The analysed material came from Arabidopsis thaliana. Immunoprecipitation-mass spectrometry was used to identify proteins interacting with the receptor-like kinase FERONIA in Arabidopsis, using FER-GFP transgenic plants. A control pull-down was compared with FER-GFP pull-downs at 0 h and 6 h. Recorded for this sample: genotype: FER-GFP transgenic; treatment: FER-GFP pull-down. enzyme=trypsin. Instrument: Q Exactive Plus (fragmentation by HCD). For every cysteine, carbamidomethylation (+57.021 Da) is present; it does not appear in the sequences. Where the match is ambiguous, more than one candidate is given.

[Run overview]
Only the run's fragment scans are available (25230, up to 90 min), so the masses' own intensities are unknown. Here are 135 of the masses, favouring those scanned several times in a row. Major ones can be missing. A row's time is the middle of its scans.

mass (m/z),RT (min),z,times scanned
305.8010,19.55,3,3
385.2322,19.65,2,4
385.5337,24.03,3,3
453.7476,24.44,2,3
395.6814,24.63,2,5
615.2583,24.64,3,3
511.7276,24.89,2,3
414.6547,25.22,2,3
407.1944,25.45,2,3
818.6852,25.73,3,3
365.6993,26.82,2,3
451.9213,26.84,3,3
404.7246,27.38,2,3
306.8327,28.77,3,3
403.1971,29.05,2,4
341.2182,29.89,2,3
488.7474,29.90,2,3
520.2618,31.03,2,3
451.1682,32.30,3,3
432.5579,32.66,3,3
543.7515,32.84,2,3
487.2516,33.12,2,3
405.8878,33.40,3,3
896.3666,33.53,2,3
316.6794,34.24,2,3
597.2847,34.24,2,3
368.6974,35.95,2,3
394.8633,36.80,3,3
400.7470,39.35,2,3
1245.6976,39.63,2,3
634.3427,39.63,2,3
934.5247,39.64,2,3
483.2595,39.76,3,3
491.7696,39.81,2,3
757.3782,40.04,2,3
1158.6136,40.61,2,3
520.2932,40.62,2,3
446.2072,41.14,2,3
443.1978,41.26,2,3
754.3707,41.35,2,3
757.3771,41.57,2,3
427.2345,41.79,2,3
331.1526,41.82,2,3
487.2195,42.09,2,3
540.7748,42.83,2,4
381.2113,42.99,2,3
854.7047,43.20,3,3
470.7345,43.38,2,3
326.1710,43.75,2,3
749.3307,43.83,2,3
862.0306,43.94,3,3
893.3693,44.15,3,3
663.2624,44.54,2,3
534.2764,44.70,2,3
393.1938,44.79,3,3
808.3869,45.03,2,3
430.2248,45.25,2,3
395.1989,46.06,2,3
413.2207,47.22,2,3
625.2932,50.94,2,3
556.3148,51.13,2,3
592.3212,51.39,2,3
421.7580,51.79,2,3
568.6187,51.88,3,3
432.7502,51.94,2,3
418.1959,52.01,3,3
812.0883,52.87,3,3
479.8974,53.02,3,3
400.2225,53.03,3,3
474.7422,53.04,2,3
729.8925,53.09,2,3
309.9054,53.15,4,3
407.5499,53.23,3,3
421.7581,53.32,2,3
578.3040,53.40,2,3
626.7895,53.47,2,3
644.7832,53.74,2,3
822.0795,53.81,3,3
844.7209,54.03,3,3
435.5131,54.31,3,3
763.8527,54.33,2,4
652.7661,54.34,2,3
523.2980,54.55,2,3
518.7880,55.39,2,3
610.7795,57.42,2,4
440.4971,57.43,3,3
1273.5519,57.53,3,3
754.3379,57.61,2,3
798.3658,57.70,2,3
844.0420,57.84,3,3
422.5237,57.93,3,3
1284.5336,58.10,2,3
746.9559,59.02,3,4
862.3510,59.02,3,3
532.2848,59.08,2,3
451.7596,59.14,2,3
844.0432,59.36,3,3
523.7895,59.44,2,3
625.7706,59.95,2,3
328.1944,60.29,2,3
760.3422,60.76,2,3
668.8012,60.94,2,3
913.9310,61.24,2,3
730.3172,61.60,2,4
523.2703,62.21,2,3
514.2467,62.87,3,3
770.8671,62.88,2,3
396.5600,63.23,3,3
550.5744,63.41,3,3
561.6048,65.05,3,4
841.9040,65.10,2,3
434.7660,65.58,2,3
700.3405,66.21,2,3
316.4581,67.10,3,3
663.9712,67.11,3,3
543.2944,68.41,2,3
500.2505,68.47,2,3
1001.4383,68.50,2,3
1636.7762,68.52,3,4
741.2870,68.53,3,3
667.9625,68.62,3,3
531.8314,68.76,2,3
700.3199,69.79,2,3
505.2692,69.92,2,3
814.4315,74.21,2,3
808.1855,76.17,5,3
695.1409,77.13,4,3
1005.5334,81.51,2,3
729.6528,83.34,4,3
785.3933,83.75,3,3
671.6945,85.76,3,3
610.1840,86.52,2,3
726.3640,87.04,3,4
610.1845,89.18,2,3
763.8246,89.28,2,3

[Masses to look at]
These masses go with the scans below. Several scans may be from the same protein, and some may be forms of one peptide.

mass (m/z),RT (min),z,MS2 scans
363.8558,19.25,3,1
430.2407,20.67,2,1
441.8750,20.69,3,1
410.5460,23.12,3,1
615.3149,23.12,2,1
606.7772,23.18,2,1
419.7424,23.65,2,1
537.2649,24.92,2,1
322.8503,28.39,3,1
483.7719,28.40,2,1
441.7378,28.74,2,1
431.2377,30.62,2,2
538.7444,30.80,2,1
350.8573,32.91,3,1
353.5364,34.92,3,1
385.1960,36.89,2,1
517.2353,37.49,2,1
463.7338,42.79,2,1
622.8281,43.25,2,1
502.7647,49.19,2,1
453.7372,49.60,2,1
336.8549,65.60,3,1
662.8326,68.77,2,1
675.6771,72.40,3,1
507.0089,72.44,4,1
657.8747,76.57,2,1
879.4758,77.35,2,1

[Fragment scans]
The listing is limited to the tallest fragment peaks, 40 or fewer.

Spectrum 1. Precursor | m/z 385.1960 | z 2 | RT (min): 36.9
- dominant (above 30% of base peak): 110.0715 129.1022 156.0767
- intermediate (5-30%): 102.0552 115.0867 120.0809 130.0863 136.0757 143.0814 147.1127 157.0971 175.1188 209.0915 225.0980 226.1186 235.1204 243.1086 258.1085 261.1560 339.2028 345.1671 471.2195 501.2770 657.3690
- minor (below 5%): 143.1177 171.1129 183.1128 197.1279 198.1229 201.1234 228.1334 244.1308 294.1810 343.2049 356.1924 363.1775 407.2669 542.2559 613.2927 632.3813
Peptide call: GVAADLSH (0.99)
Matched peaks: 110.0715 is immonium H; 115.0867 is internal AA-CO; 129.1022 is a2; 143.0814 is internal AA; 143.1177 is internal VA-CO; 156.0767 is y1; 157.0971 is b2; 171.1129 is internal VA; 183.1128 is internal LS-H2O; 201.1234 is internal LS; 225.0980 is y2-H2O; 228.1334 is b3; 243.1086 is y2; 258.1085 is internal AAD; 356.1924 is y3; 471.2195 is y4; 542.2559 is y5; 613.2927 is y6

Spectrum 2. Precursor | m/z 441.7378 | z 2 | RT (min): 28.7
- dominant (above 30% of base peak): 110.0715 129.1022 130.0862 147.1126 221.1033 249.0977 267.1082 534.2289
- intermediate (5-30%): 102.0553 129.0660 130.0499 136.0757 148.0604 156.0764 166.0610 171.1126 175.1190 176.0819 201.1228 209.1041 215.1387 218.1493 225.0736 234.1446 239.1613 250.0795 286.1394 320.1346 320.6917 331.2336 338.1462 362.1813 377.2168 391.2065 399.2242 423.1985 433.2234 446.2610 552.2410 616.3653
Peptide call: EHAVDLAK (0.99)
Matched peaks: 102.0553 is a1; 110.0715 is immonium H; 129.1022 is y1-H2O; 130.0862 is y1-NH3; 147.1126 is y1; 171.1126 is internal AV; 201.1228 is y2-NH3; 209.1041 is internal HA; 218.1493 is y2; 249.0977 is b2-H2O; 267.1082 is b2; 286.1394 is internal AVD; 320.1346 is b3-H2O; 331.2336 is y3; 338.1462 is b3; 377.2168 is y7^2; 399.2242 is internal AVDL; 423.1985 is internal HAVD; 433.2234 is precursor-NH3^2; 446.2610 is y4; 534.2289 is b5-H2O; 552.2410 is b5; 616.3653 is y6

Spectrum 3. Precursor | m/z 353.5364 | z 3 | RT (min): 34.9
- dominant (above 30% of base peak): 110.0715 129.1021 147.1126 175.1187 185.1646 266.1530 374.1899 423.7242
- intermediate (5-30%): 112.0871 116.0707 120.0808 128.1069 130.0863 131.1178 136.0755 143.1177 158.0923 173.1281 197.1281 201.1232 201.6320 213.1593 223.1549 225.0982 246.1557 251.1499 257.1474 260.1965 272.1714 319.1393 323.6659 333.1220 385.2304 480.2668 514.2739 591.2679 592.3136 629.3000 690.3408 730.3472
Peptide call: VLVTDEARR (0.99)
Matched peaks: 112.0871 is immonium R-NH3; 158.0923 is y1-NH3; 173.1281 is internal VT-CO; 175.1187 is y1; 185.1646 is a2; 201.1232 is internal VT; 201.6320 is y3^2; 213.1593 is b2; 257.1474 is y4-H2O^2; 266.1530 is y4^2; 323.6659 is y5^2; 374.1899 is y6^2; 385.2304 is y3-NH3; 423.7242 is y7^2; 480.2668 is y8^2; 514.2739 is y4-NH3; 629.3000 is y5-NH3; 730.3472 is y6-NH3

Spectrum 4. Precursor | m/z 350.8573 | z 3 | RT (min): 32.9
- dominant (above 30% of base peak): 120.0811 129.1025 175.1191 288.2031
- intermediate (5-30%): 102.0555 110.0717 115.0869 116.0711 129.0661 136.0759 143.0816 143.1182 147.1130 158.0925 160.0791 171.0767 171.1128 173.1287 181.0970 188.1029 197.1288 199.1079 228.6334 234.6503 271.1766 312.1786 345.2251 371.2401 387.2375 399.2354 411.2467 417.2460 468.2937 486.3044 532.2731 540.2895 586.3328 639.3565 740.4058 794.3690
Peptide call: KKFDDEIR (0.99)
Matched peaks: 102.0555 is immonium E; 120.0811 is immonium F; 129.1025 is b2^2; 158.0925 is y1-NH3; 175.1191 is y1; 271.1766 is y2-NH3; 288.2031 is y2; 387.2375 is b3-NH3; 399.2354 is y3-H2O; 417.2460 is y3; 532.2731 is y4; 794.3690 is y6

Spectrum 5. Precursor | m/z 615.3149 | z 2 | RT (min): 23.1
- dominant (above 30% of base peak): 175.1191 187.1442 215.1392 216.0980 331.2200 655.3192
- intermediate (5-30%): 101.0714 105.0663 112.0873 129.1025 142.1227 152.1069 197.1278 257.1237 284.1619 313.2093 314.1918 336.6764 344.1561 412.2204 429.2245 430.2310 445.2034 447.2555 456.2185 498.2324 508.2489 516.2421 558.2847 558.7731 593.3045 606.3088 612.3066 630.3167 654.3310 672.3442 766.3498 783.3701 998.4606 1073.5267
Peptide call: LTSQQPEDRR (0.99)
Matched peaks: 101.0714 is immonium Q; 112.0873 is immonium R-NH3; 175.1191 is y1; 187.1442 is a2; 197.1278 is b2-H2O; 215.1392 is b2; 216.0980 is internal SQ; 257.1237 is internal QQ; 284.1619 is b3-H2O; 313.2093 is y2-H2O; 314.1918 is y2-NH3; 331.2200 is y2; 336.6764 is y5^2; 344.1561 is internal SQQ; 412.2204 is b4-H2O; 429.2245 is y3-NH3; 430.2310 is b4; 445.2034 is internal TSQQ; 456.2185 is y7-NH3^2; 498.2324 is internal PEDR; 508.2489 is y8^2; 558.2847 is b5; 558.7731 is y9^2; 606.3088 is precursor-H2O^2; 654.3310 is y5-H2O; 655.3192 is y5-NH3; 672.3442 is y5; 783.3701 is y6-NH3; 998.4606 is y8-NH3

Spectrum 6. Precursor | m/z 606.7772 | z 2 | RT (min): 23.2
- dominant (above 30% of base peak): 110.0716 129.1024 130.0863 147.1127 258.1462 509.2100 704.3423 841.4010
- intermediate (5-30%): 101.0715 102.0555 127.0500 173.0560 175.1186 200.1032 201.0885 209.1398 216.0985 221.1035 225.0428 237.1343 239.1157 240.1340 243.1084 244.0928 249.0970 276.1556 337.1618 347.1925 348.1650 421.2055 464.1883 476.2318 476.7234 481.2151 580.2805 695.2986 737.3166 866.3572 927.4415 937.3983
Peptide call: GDAQHVEEAEK (0.99)
Matched peaks: 101.0715 is immonium Q; 102.0555 is immonium E; 110.0716 is immonium H; 129.1024 is y1-H2O; 130.0863 is y1-NH3; 147.1127 is y1; 173.0560 is b2; 200.1032 is internal AQ; 201.0885 is internal EA; 209.1398 is internal HV-CO; 216.0985 is a3; 237.1343 is internal HV; 244.0928 is b3; 258.1462 is y2-H2O; 276.1556 is y2; 337.1618 is internal AQH; 347.1925 is y3; 421.2055 is y7^2; 476.2318 is y4; 476.7234 is y8-NH3^2; 481.2151 is a5; 509.2100 is b5; 704.3423 is y6; 737.3166 is b7; 841.4010 is y7; 866.3572 is b8; 937.3983 is b9

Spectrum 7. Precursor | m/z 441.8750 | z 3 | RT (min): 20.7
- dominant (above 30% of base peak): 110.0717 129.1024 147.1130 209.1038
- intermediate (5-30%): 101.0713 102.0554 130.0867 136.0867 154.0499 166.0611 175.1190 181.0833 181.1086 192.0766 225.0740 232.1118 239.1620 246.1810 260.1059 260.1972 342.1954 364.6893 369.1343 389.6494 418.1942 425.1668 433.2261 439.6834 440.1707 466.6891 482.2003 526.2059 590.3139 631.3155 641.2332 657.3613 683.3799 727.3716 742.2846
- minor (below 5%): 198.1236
Peptide call: AHCVEHDTQVK (0.99)
Matched peaks: 101.0713 is immonium Q; 102.0554 is immonium E; 110.0717 is immonium H; 129.1024 is y1-H2O; 130.0867 is y1-NH3; 147.1130 is y1; 181.1086 is a2; 209.1038 is b2; 232.1118 is internal CV-CO; 246.1810 is y2; 260.1059 is internal CV; 369.1343 is b3; 418.1942 is y10^3; 425.1668 is b7^2; 466.6891 is b8-H2O^2; 482.2003 is internal HDTQ; 526.2059 is internal HCVE; 590.3139 is y5; 727.3716 is y6

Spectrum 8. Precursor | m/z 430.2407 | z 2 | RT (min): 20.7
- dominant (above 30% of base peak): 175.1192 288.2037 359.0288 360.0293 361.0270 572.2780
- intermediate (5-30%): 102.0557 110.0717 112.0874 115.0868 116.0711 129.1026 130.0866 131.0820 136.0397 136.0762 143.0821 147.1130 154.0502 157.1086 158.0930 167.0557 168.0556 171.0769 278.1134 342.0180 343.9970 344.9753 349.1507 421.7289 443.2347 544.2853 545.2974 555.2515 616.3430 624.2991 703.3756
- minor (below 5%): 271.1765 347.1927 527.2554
Peptide call: RSAAGEIR (0.98)
Matched peaks: 102.0557 is immonium E; 112.0874 is immonium R-NH3; 157.1086 is y1-H2O; 158.0930 is y1-NH3; 175.1192 is y1; 271.1765 is y2-NH3; 288.2037 is y2; 421.7289 is precursor-NH3^2; 443.2347 is b5; 544.2853 is a6; 555.2515 is b6-NH3; 572.2780 is b6; 616.3430 is y6; 703.3756 is y7

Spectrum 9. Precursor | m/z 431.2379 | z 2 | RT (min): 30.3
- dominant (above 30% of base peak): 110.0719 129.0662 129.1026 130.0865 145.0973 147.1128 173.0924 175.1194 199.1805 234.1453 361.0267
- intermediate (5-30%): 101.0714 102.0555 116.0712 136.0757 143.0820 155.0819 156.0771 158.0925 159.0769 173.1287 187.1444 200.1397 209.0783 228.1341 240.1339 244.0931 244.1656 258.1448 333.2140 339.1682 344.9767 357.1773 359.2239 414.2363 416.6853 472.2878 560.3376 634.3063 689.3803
Peptide call: TAENIVSK (0.90)
Matched peaks: 102.0555 is immonium E; 129.1026 is y1-H2O; 130.0865 is y1-NH3; 145.0973 is a2; 147.1128 is y1; 155.0819 is b2-H2O; 173.0924 is b2; 234.1453 is y2; 333.2140 is y3; 339.1682 is internal ENI-H2O; 357.1773 is internal ENI; 414.2363 is internal NIVS; 560.3376 is y5; 689.3803 is y6

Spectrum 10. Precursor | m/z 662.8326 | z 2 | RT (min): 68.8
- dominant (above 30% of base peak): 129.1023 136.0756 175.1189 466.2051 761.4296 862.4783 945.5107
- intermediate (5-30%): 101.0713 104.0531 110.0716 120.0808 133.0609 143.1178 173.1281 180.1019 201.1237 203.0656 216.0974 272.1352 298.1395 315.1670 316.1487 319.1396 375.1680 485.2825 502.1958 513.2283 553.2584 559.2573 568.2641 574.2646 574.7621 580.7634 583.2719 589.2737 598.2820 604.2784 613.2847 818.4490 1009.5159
Peptide call: SDIM[Oxidation]TPNYVLR (0.99)
Matched peaks: 104.0531 is immonium M; 136.0756 is immonium Y; 175.1189 is y1; 203.0656 is b2; 298.1395 is b3-H2O; 316.1487 is b3; 375.1680 is internal PNY; 761.4296 is y6; 862.4783 is y7; 945.5107 is y8-CH4SO; 1009.5159 is y8

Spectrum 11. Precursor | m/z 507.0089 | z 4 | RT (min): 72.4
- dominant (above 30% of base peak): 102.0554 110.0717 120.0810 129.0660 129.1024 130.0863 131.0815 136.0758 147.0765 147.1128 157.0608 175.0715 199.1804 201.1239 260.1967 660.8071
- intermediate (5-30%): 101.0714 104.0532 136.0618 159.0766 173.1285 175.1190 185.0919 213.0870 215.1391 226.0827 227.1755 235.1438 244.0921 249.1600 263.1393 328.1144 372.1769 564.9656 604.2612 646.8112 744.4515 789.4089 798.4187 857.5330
Peptide call: SSSAPDDEHNKIEELLLK (0.90)
Matched peaks: 102.0554 is immonium E; 110.0717 is immonium H; 129.1024 is y1-H2O; 130.0863 is y1-NH3; 147.0765 is a2; 147.1128 is y1; 157.0608 is b2-H2O; 175.0715 is b2; 244.0921 is b3-H2O; 260.1967 is y2; 328.1144 is internal PDD; 372.1769 is internal IEE; 564.9656 is y14^3; 744.4515 is y6; 789.4089 is y13-H2O^2; 798.4187 is y13^2; 857.5330 is y7

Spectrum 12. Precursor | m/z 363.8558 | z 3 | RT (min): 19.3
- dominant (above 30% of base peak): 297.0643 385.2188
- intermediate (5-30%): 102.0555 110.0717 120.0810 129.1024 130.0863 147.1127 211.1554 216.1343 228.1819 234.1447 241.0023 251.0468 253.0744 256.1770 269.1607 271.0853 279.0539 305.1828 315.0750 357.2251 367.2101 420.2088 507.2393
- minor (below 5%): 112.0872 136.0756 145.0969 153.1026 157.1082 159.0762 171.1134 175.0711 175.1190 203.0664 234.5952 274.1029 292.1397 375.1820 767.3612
Peptide call: RVEPTSDASK (0.99)
Matched peaks: 102.0555 is immonium E; 112.0872 is immonium R-NH3; 120.0810 is b2-NH3^2; 129.1024 is y1-H2O; 130.0863 is y1-NH3; 147.1127 is y1; 216.1343 is y2-H2O; 228.1819 is a2; 234.1447 is y2; 256.1770 is b2; 274.1029 is internal SDA; 305.1828 is y3; 357.2251 is a3; 367.2101 is b3-H2O; 385.2188 is b3; 420.2088 is y4; 507.2393 is y5; 767.3612 is b7-H2O

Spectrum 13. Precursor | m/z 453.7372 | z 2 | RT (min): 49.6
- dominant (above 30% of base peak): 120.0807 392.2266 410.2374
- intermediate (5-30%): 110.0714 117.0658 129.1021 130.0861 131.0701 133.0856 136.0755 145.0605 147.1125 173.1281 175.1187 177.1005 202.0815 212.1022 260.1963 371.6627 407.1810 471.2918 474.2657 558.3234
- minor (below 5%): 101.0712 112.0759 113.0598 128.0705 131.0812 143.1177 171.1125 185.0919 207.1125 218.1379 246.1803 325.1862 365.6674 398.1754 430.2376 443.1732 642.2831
Peptide call: SGGFSPNLK (0.99)
Matched peaks: 117.0658 is a2; 120.0807 is immonium F; 129.1021 is y1-H2O; 130.0861 is y1-NH3; 145.0605 is b2; 147.1125 is y1; 202.0815 is b3; 260.1963 is y2; 325.1862 is internal PNL; 471.2918 is y4; 558.3234 is y5

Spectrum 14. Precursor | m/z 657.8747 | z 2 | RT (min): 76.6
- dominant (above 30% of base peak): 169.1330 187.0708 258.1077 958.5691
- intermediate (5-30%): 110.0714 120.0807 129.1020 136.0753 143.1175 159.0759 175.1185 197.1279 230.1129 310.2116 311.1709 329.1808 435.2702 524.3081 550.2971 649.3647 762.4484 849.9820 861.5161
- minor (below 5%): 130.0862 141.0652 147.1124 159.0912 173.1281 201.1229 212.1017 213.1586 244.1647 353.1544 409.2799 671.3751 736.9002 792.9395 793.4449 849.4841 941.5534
Peptide call: ADAVPVLVDFIR (0.99)
Matched peaks: 120.0807 is immonium F; 159.0759 is a2; 169.1330 is internal VP-CO; 175.1185 is y1; 187.0708 is b2; 197.1279 is internal VP; 213.1586 is internal VL; 230.1129 is a3; 258.1077 is b3; 310.2116 is internal PVL; 409.2799 is internal VPVL; 435.2702 is y3; 524.3081 is internal PVLVD; 550.2971 is y4; 649.3647 is y5; 671.3751 is internal PVLVDF; 762.4484 is y6; 861.5161 is y7; 958.5691 is y8

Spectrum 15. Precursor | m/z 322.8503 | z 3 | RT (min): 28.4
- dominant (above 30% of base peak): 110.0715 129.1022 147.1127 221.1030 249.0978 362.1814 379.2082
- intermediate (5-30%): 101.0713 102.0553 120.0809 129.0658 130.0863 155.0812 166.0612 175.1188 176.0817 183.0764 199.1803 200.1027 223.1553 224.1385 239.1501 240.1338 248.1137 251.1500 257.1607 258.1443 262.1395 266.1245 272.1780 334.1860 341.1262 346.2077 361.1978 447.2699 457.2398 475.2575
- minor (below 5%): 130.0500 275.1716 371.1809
Peptide call: QHLIEAQK (0.99)
Matched peaks: 101.0713 is a1; 102.0553 is immonium E; 110.0715 is immonium H; 129.1022 is y1-H2O; 130.0863 is y1-NH3; 147.1127 is y1; 200.1027 is internal AQ; 223.1553 is internal HL-CO; 248.1137 is b2-H2O; 249.0978 is b2-NH3; 251.1500 is internal HL; 257.1607 is y2-H2O; 258.1443 is y2-NH3; 266.1245 is b2; 275.1716 is y2; 346.2077 is y3; 361.1978 is b3-H2O; 362.1814 is b3-NH3; 379.2082 is b3; 457.2398 is y4-H2O

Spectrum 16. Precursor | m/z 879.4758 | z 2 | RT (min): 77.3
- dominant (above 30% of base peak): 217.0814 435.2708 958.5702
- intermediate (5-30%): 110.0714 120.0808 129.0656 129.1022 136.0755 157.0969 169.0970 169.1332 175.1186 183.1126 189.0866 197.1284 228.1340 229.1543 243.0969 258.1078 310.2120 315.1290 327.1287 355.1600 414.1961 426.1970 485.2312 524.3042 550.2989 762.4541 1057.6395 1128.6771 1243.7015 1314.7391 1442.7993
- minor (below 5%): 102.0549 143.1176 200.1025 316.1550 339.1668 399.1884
Compared with scan 14, the neutral mass is about 443.20 Da heavier. The peaks in common include scan 14's y1, y3, y4, y6 and y8.
Peptide call: SEVGAADAVPVLVDFIR (0.99)
Matched peaks: 102.0549 is immonium E; 120.0808 is immonium F; 129.0656 is internal GA; 129.1022 is internal VG-CO; 157.0969 is internal VG; 169.1332 is internal VP-CO; 175.1186 is y1; 189.0866 is a2; 197.1284 is internal VP; 200.1025 is internal GAA; 217.0814 is b2; 228.1340 is internal VGA; 258.1078 is internal AAD; 310.2120 is internal PVL; 315.1290 is internal GAAD; 355.1600 is b4-H2O; 426.1970 is b5-H2O; 435.2708 is y3; 524.3042 is internal PVLVD; 550.2989 is y4; 762.4541 is y6; 958.5702 is y8; 1057.6395 is y9; 1128.6771 is y10; 1243.7015 is y11; 1314.7391 is y12; 1442.7993 is y14

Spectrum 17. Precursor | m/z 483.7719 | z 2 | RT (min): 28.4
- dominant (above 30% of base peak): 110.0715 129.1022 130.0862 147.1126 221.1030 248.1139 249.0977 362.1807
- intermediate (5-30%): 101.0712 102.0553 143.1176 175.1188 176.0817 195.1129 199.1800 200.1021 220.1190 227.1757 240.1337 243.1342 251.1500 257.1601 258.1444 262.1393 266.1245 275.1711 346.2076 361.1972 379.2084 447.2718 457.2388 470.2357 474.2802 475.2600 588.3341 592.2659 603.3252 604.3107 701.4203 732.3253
The same neutral mass as scan 15, at another charge and at about the same time. Recurring here: scan 15's b2, b3, y1, y2 and y3.
Peptide call: QHLIEAQK (0.99)
Matched peaks: 101.0712 is a1; 102.0553 is immonium E; 110.0715 is immonium H; 129.1022 is y1-H2O; 130.0862 is y1-NH3; 147.1126 is y1; 199.1800 is internal LI-CO; 200.1021 is internal AQ; 227.1757 is internal LI; 243.1342 is internal IE; 248.1139 is b2-H2O; 249.0977 is b2-NH3; 251.1500 is internal HL; 257.1601 is y2-H2O; 258.1444 is y2-NH3; 266.1245 is b2; 275.1711 is y2; 346.2076 is y3; 361.1972 is b3-H2O; 362.1807 is b3-NH3; 379.2084 is b3; 457.2388 is y4-H2O; 474.2802 is b4-H2O; 588.3341 is y5; 603.3252 is b5-H2O; 604.3107 is b5-NH3; 701.4203 is y6

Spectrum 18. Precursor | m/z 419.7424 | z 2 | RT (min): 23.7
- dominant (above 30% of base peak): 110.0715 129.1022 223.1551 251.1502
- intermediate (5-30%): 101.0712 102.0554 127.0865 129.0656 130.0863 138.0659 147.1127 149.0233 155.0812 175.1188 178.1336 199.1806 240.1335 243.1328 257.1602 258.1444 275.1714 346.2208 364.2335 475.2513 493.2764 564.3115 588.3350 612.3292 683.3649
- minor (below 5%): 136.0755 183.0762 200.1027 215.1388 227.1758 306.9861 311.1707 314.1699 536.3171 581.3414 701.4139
Relative to scan 15, this peptide measures about 128.06 Da lighter. The peaks in common include that scan's y1 and y2. Moved by the same mass: that scan's b3 to 251.1502 (b2 here).
Peptide call: HLIEAQK (0.99)
Matched peaks: 101.0712 is immonium Q; 102.0554 is immonium E; 110.0715 is immonium H; 129.1022 is y1-H2O; 130.0863 is y1-NH3; 147.1127 is y1; 199.1806 is internal LI-CO; 200.1027 is internal AQ; 215.1388 is internal IE-CO; 223.1551 is a2; 227.1758 is internal LI; 243.1328 is internal IE; 251.1502 is b2; 257.1602 is y2-H2O; 258.1444 is y2-NH3; 275.1714 is y2; 314.1699 is internal IEA; 346.2208 is b3-H2O; 364.2335 is b3; 475.2513 is y4; 493.2764 is b4; 536.3171 is a5; 564.3115 is b5; 588.3350 is y5; 701.4139 is y6

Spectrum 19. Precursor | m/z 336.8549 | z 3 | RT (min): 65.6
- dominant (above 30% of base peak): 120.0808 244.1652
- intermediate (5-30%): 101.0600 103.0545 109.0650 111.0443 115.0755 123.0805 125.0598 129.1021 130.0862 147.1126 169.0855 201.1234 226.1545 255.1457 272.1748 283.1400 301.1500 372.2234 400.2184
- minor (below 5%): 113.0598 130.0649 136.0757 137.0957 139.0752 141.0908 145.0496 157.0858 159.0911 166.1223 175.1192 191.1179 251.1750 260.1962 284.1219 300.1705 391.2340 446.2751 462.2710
Peptide call: KGDVFAFPK (0.99)
Matched peaks: 120.0808 is immonium F; 129.1021 is y1-H2O; 130.0862 is y1-NH3; 147.1126 is y1; 226.1545 is y2-H2O; 244.1652 is y2; 283.1400 is b3-H2O; 284.1219 is b3-NH3; 301.1500 is b3; 372.2234 is a4; 391.2340 is y3; 400.2184 is b4; 462.2710 is y4

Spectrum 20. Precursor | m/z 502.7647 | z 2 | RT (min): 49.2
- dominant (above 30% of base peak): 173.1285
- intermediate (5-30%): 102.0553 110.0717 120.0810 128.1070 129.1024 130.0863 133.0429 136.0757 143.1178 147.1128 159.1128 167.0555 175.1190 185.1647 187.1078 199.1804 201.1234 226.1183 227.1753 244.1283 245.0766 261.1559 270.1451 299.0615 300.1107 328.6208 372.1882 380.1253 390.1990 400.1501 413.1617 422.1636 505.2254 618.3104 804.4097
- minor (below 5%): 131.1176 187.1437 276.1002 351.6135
Peptide call: SLSVIDENK (0.99)
Matched peaks: 102.0553 is immonium E; 129.1024 is y1-H2O; 130.0863 is y1-NH3; 147.1128 is y1; 159.1128 is internal SV-CO; 173.1285 is a2; 187.1078 is internal SV; 201.1234 is b2; 244.1283 is y2-NH3; 245.0766 is internal DE; 261.1559 is y2; 270.1451 is b3-H2O; 372.1882 is y3-H2O; 390.1990 is y3; 505.2254 is y4; 618.3104 is y5; 804.4097 is y7

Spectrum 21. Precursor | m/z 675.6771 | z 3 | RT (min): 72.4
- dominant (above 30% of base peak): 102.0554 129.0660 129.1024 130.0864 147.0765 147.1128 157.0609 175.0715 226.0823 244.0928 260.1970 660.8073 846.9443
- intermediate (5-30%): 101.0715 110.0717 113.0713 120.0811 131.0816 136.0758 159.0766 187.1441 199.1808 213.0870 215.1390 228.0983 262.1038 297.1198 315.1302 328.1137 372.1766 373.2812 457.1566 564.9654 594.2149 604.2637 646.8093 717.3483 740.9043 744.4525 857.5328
Same neutral mass as scan 11, in a different charge state and at about the same time. Recurring here: that scan's b2, y1, y2, y6 and y7.
Peptide call: SSSAPDDEHNKIEELLLK (0.99)
Matched peaks: 102.0554 is immonium E; 110.0717 is immonium H; 129.1024 is y1-H2O; 130.0864 is y1-NH3; 131.0816 is internal SA-CO; 147.0765 is a2; 147.1128 is y1; 157.0609 is b2-H2O; 159.0766 is internal SA; 175.0715 is b2; 187.1441 is y3^2; 213.0870 is internal PD; 244.0928 is b3-H2O; 260.1970 is y2; 262.1038 is b3; 315.1302 is b4-H2O; 328.1137 is internal PDD; 372.1766 is internal IEE; 373.2812 is y3; 457.1566 is internal PDDE; 594.2149 is internal PDDEH; 740.9043 is y12^2; 744.4525 is y6; 846.9443 is y14^2; 857.5328 is y7

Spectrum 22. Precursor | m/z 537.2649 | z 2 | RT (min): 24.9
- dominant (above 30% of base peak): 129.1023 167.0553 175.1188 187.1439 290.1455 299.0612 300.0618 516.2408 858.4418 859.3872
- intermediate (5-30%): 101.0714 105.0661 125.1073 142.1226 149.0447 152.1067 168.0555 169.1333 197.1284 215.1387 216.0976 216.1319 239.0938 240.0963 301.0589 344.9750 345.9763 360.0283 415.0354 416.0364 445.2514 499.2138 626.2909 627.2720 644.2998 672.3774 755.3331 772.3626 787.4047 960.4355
Against scan 5, the neutral mass is about 156.10 Da lighter. Shared peaks include that scan's b2 and y1. Shifted by that mass: that scan's y5 to 516.2408 (y4 here).
Peptide call: LTSQQPEDR (0.99)
Matched peaks: 101.0714 is immonium Q; 175.1188 is y1; 187.1439 is a2; 197.1284 is b2-H2O; 215.1387 is b2; 216.0976 is internal SQ; 290.1455 is y2; 499.2138 is y4-NH3; 516.2408 is y4; 626.2909 is y5-H2O; 627.2720 is y5-NH3; 644.2998 is y5; 755.3331 is y6-NH3; 772.3626 is y6; 859.3872 is y7; 960.4355 is y8

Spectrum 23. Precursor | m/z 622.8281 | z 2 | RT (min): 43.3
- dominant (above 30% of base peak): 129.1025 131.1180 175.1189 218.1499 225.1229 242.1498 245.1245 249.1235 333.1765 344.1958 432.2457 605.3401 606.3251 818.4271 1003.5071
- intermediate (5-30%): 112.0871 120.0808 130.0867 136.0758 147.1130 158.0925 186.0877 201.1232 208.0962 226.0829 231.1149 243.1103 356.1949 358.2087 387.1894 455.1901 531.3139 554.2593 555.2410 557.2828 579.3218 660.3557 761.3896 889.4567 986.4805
Peptide call: IQNAGTEVVDAK (0.99)
Matched peaks: 129.1025 is y1-H2O; 130.0867 is y1-NH3; 147.1130 is y1; 158.0925 is internal NA-CO; 186.0877 is internal NA; 201.1232 is y2-NH3; 218.1499 is y2; 225.1229 is b2-NH3; 242.1498 is b2; 243.1103 is internal QN; 333.1765 is y3; 356.1949 is b3; 387.1894 is internal GTEV; 432.2457 is y4; 531.3139 is y5; 557.2828 is y11-H2O^2; 660.3557 is y6; 818.4271 is y8; 889.4567 is y9; 986.4805 is y10-NH3; 1003.5071 is y10

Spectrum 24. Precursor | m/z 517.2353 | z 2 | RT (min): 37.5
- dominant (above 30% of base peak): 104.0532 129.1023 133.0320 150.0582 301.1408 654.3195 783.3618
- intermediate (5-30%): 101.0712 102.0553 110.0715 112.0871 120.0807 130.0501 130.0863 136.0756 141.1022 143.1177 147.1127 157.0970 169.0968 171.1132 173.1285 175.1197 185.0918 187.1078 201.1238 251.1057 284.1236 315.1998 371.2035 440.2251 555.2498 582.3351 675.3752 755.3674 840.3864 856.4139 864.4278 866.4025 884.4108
Peptide call: VDRPADETM (0.98)
Matched peaks: 102.0553 is immonium E; 104.0532 is immonium M; 112.0871 is immonium R-NH3; 141.1022 is internal PA-CO; 150.0582 is y1; 169.0968 is internal PA; 187.1078 is a2; 251.1057 is y2; 284.1236 is internal PAD; 371.2035 is b3; 440.2251 is internal DRPA; 654.3195 is b6; 755.3674 is a7; 783.3618 is b7; 856.4139 is a8; 866.4025 is b8-H2O; 884.4108 is b8

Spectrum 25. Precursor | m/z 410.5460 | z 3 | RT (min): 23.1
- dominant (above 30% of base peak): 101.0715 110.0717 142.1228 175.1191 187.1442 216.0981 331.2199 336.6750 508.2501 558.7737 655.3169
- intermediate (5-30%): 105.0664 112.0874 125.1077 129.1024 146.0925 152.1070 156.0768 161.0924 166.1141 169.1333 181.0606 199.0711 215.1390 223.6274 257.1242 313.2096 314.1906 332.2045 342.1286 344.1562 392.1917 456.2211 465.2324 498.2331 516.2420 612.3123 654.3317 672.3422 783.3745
The same neutral mass as scan 5, in a different charge state and at about the same time. The peaks in common include that scan's b2, y1, y2, y5, y5^2, y8^2 and y9^2.
Peptide call: LTSQQPEDRR (0.99)
Matched peaks: 101.0715 is immonium Q; 112.0874 is immonium R-NH3; 166.1141 is y2^2; 175.1191 is y1; 187.1442 is a2; 215.1390 is b2; 216.0981 is internal SQ; 223.6274 is y3^2; 257.1242 is internal QQ; 313.2096 is y2-H2O; 314.1906 is y2-NH3; 331.2199 is y2; 336.6750 is y5^2; 342.1286 is internal PED; 344.1562 is internal SQQ; 392.1917 is y6-NH3^2; 456.2211 is y7-NH3^2; 498.2331 is internal PEDR; 508.2501 is y8^2; 558.7737 is y9^2; 654.3317 is y5-H2O; 655.3169 is y5-NH3; 672.3422 is y5; 783.3745 is y6-NH3

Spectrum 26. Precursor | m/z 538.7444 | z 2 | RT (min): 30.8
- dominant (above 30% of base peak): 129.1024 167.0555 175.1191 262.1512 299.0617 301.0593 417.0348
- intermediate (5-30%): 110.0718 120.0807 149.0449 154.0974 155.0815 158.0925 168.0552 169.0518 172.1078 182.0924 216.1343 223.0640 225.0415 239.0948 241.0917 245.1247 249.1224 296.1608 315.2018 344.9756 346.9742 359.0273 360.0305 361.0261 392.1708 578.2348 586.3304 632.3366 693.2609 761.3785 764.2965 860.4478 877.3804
Peptide call: QALADGEGCR (0.99)
Matched peaks: 158.0925 is y1-NH3; 172.1078 is a2; 175.1191 is y1; 182.0924 is b2-H2O; 296.1608 is b3-NH3; 392.1708 is y3; 578.2348 is y5; 693.2609 is y6; 764.2965 is y7; 877.3804 is y8

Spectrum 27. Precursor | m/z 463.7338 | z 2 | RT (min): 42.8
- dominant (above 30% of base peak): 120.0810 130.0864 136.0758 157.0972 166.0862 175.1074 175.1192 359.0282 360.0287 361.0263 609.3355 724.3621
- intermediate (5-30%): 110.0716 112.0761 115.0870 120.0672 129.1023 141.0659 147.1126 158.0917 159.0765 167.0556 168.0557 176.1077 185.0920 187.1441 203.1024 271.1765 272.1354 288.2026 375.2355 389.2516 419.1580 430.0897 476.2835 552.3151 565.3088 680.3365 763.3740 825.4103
Peptide call: TTDGYTLR (0.99)
Matched peaks: 136.0758 is immonium Y; 158.0917 is y1-NH3; 175.1074 is a2; 175.1192 is y1; 185.0920 is b2-H2O; 203.1024 is b2; 271.1765 is y2-NH3; 288.2026 is y2; 389.2516 is y3; 552.3151 is y4; 609.3355 is y5; 724.3621 is y6; 825.4103 is y7

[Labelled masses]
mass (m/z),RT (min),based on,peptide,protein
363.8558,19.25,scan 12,RVEPTSDASK,DEGP2
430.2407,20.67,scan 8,RSAAGEIR,PUB12 (or a close relative)
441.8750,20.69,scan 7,AHCVEHDTQVK,DEGP2
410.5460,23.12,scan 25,LTSQQPEDRR,PUB12
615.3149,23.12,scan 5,LTSQQPEDRR,PUB12
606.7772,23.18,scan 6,GDAQHVEEAEK,RPL10AA (or a close relative)
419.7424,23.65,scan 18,HLIEAQK,PUB12
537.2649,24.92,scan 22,LTSQQPEDR,PUB12
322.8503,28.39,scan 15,QHLIEAQK,PUB12
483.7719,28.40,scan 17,QHLIEAQK,PUB12
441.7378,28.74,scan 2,EHAVDLAK,GDCST
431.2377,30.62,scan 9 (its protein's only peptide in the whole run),TAENIVSK,ARC6 (rests on one peptide)
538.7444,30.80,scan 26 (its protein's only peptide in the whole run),QALADGEGCR,hypothetical protein (A0A7G2EPN5) (rests on one peptide)
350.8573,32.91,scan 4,KKFDDEIR,At3g52300
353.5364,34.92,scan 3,VLVTDEARR,At3g52300
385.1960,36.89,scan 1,GVAADLSH,At3g47520
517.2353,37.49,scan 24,VDRPADETM,RPS3AB
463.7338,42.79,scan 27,TTDGYTLR,RPS3AB
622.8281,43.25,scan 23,IQNAGTEVVDAK,At3g47520
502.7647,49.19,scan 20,SLSVIDENK,PUB12 (or a close relative)
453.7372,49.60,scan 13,SGGFSPNLK,GDCST
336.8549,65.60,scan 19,KGDVFAFPK,GLP4
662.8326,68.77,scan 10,SDIM[Oxidation]TPNYVLR,PUB12
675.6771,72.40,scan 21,SSSAPDDEHNKIEELLLK,PUB12
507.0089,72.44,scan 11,SSSAPDDEHNKIEELLLK,PUB12
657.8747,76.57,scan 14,ADAVPVLVDFIR,PUB12
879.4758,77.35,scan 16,SEVGAADAVPVLVDFIR,PUB12

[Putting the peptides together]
- Scans 1 and 23: 2 peptides of Malate dehydrogenase, chloroplastic (At3g47520, Q9SN86). These scans cover residues 121-128 and 288-299 of its 403 residues.
- Scans 2 and 13: 2 peptides of Aminomethyltransferase, mitochondrial (GDCST, O65396). These scans cover residues 241-248 and 354-362 of its 408 residues.
- Scans 3 and 4: 2 peptides of ATP synthase subunit d, mitochondrial (At3g52300, Q9FT52). These scans cover residues 27-35 and 155-162 of its 168 residues.
- Scans 5, 8, 10, 11, 14, 15, 16, 17, 18, 20, 21, 22 and 25: 10 peptides of U-box domain-containing protein 12 (PUB12, Q9ZV31). These scans cover residues 306-316, 346-380, 466-474, 557-573 and 596-603 of its 654 residues. 2 of the peptides could also come from a close relative.
- Scans 7 and 12: 2 peptides of Protease Do-like 2, chloroplastic (DEGP2, O82261). These scans cover residues 158-168 and 351-360 of its 607 residues.
- Scans 24 and 27: 2 peptides of Small ribosomal subunit protein eS1y (RPS3AB, Q42262). These scans cover residues 129-136 and 244-252 of its 262 residues.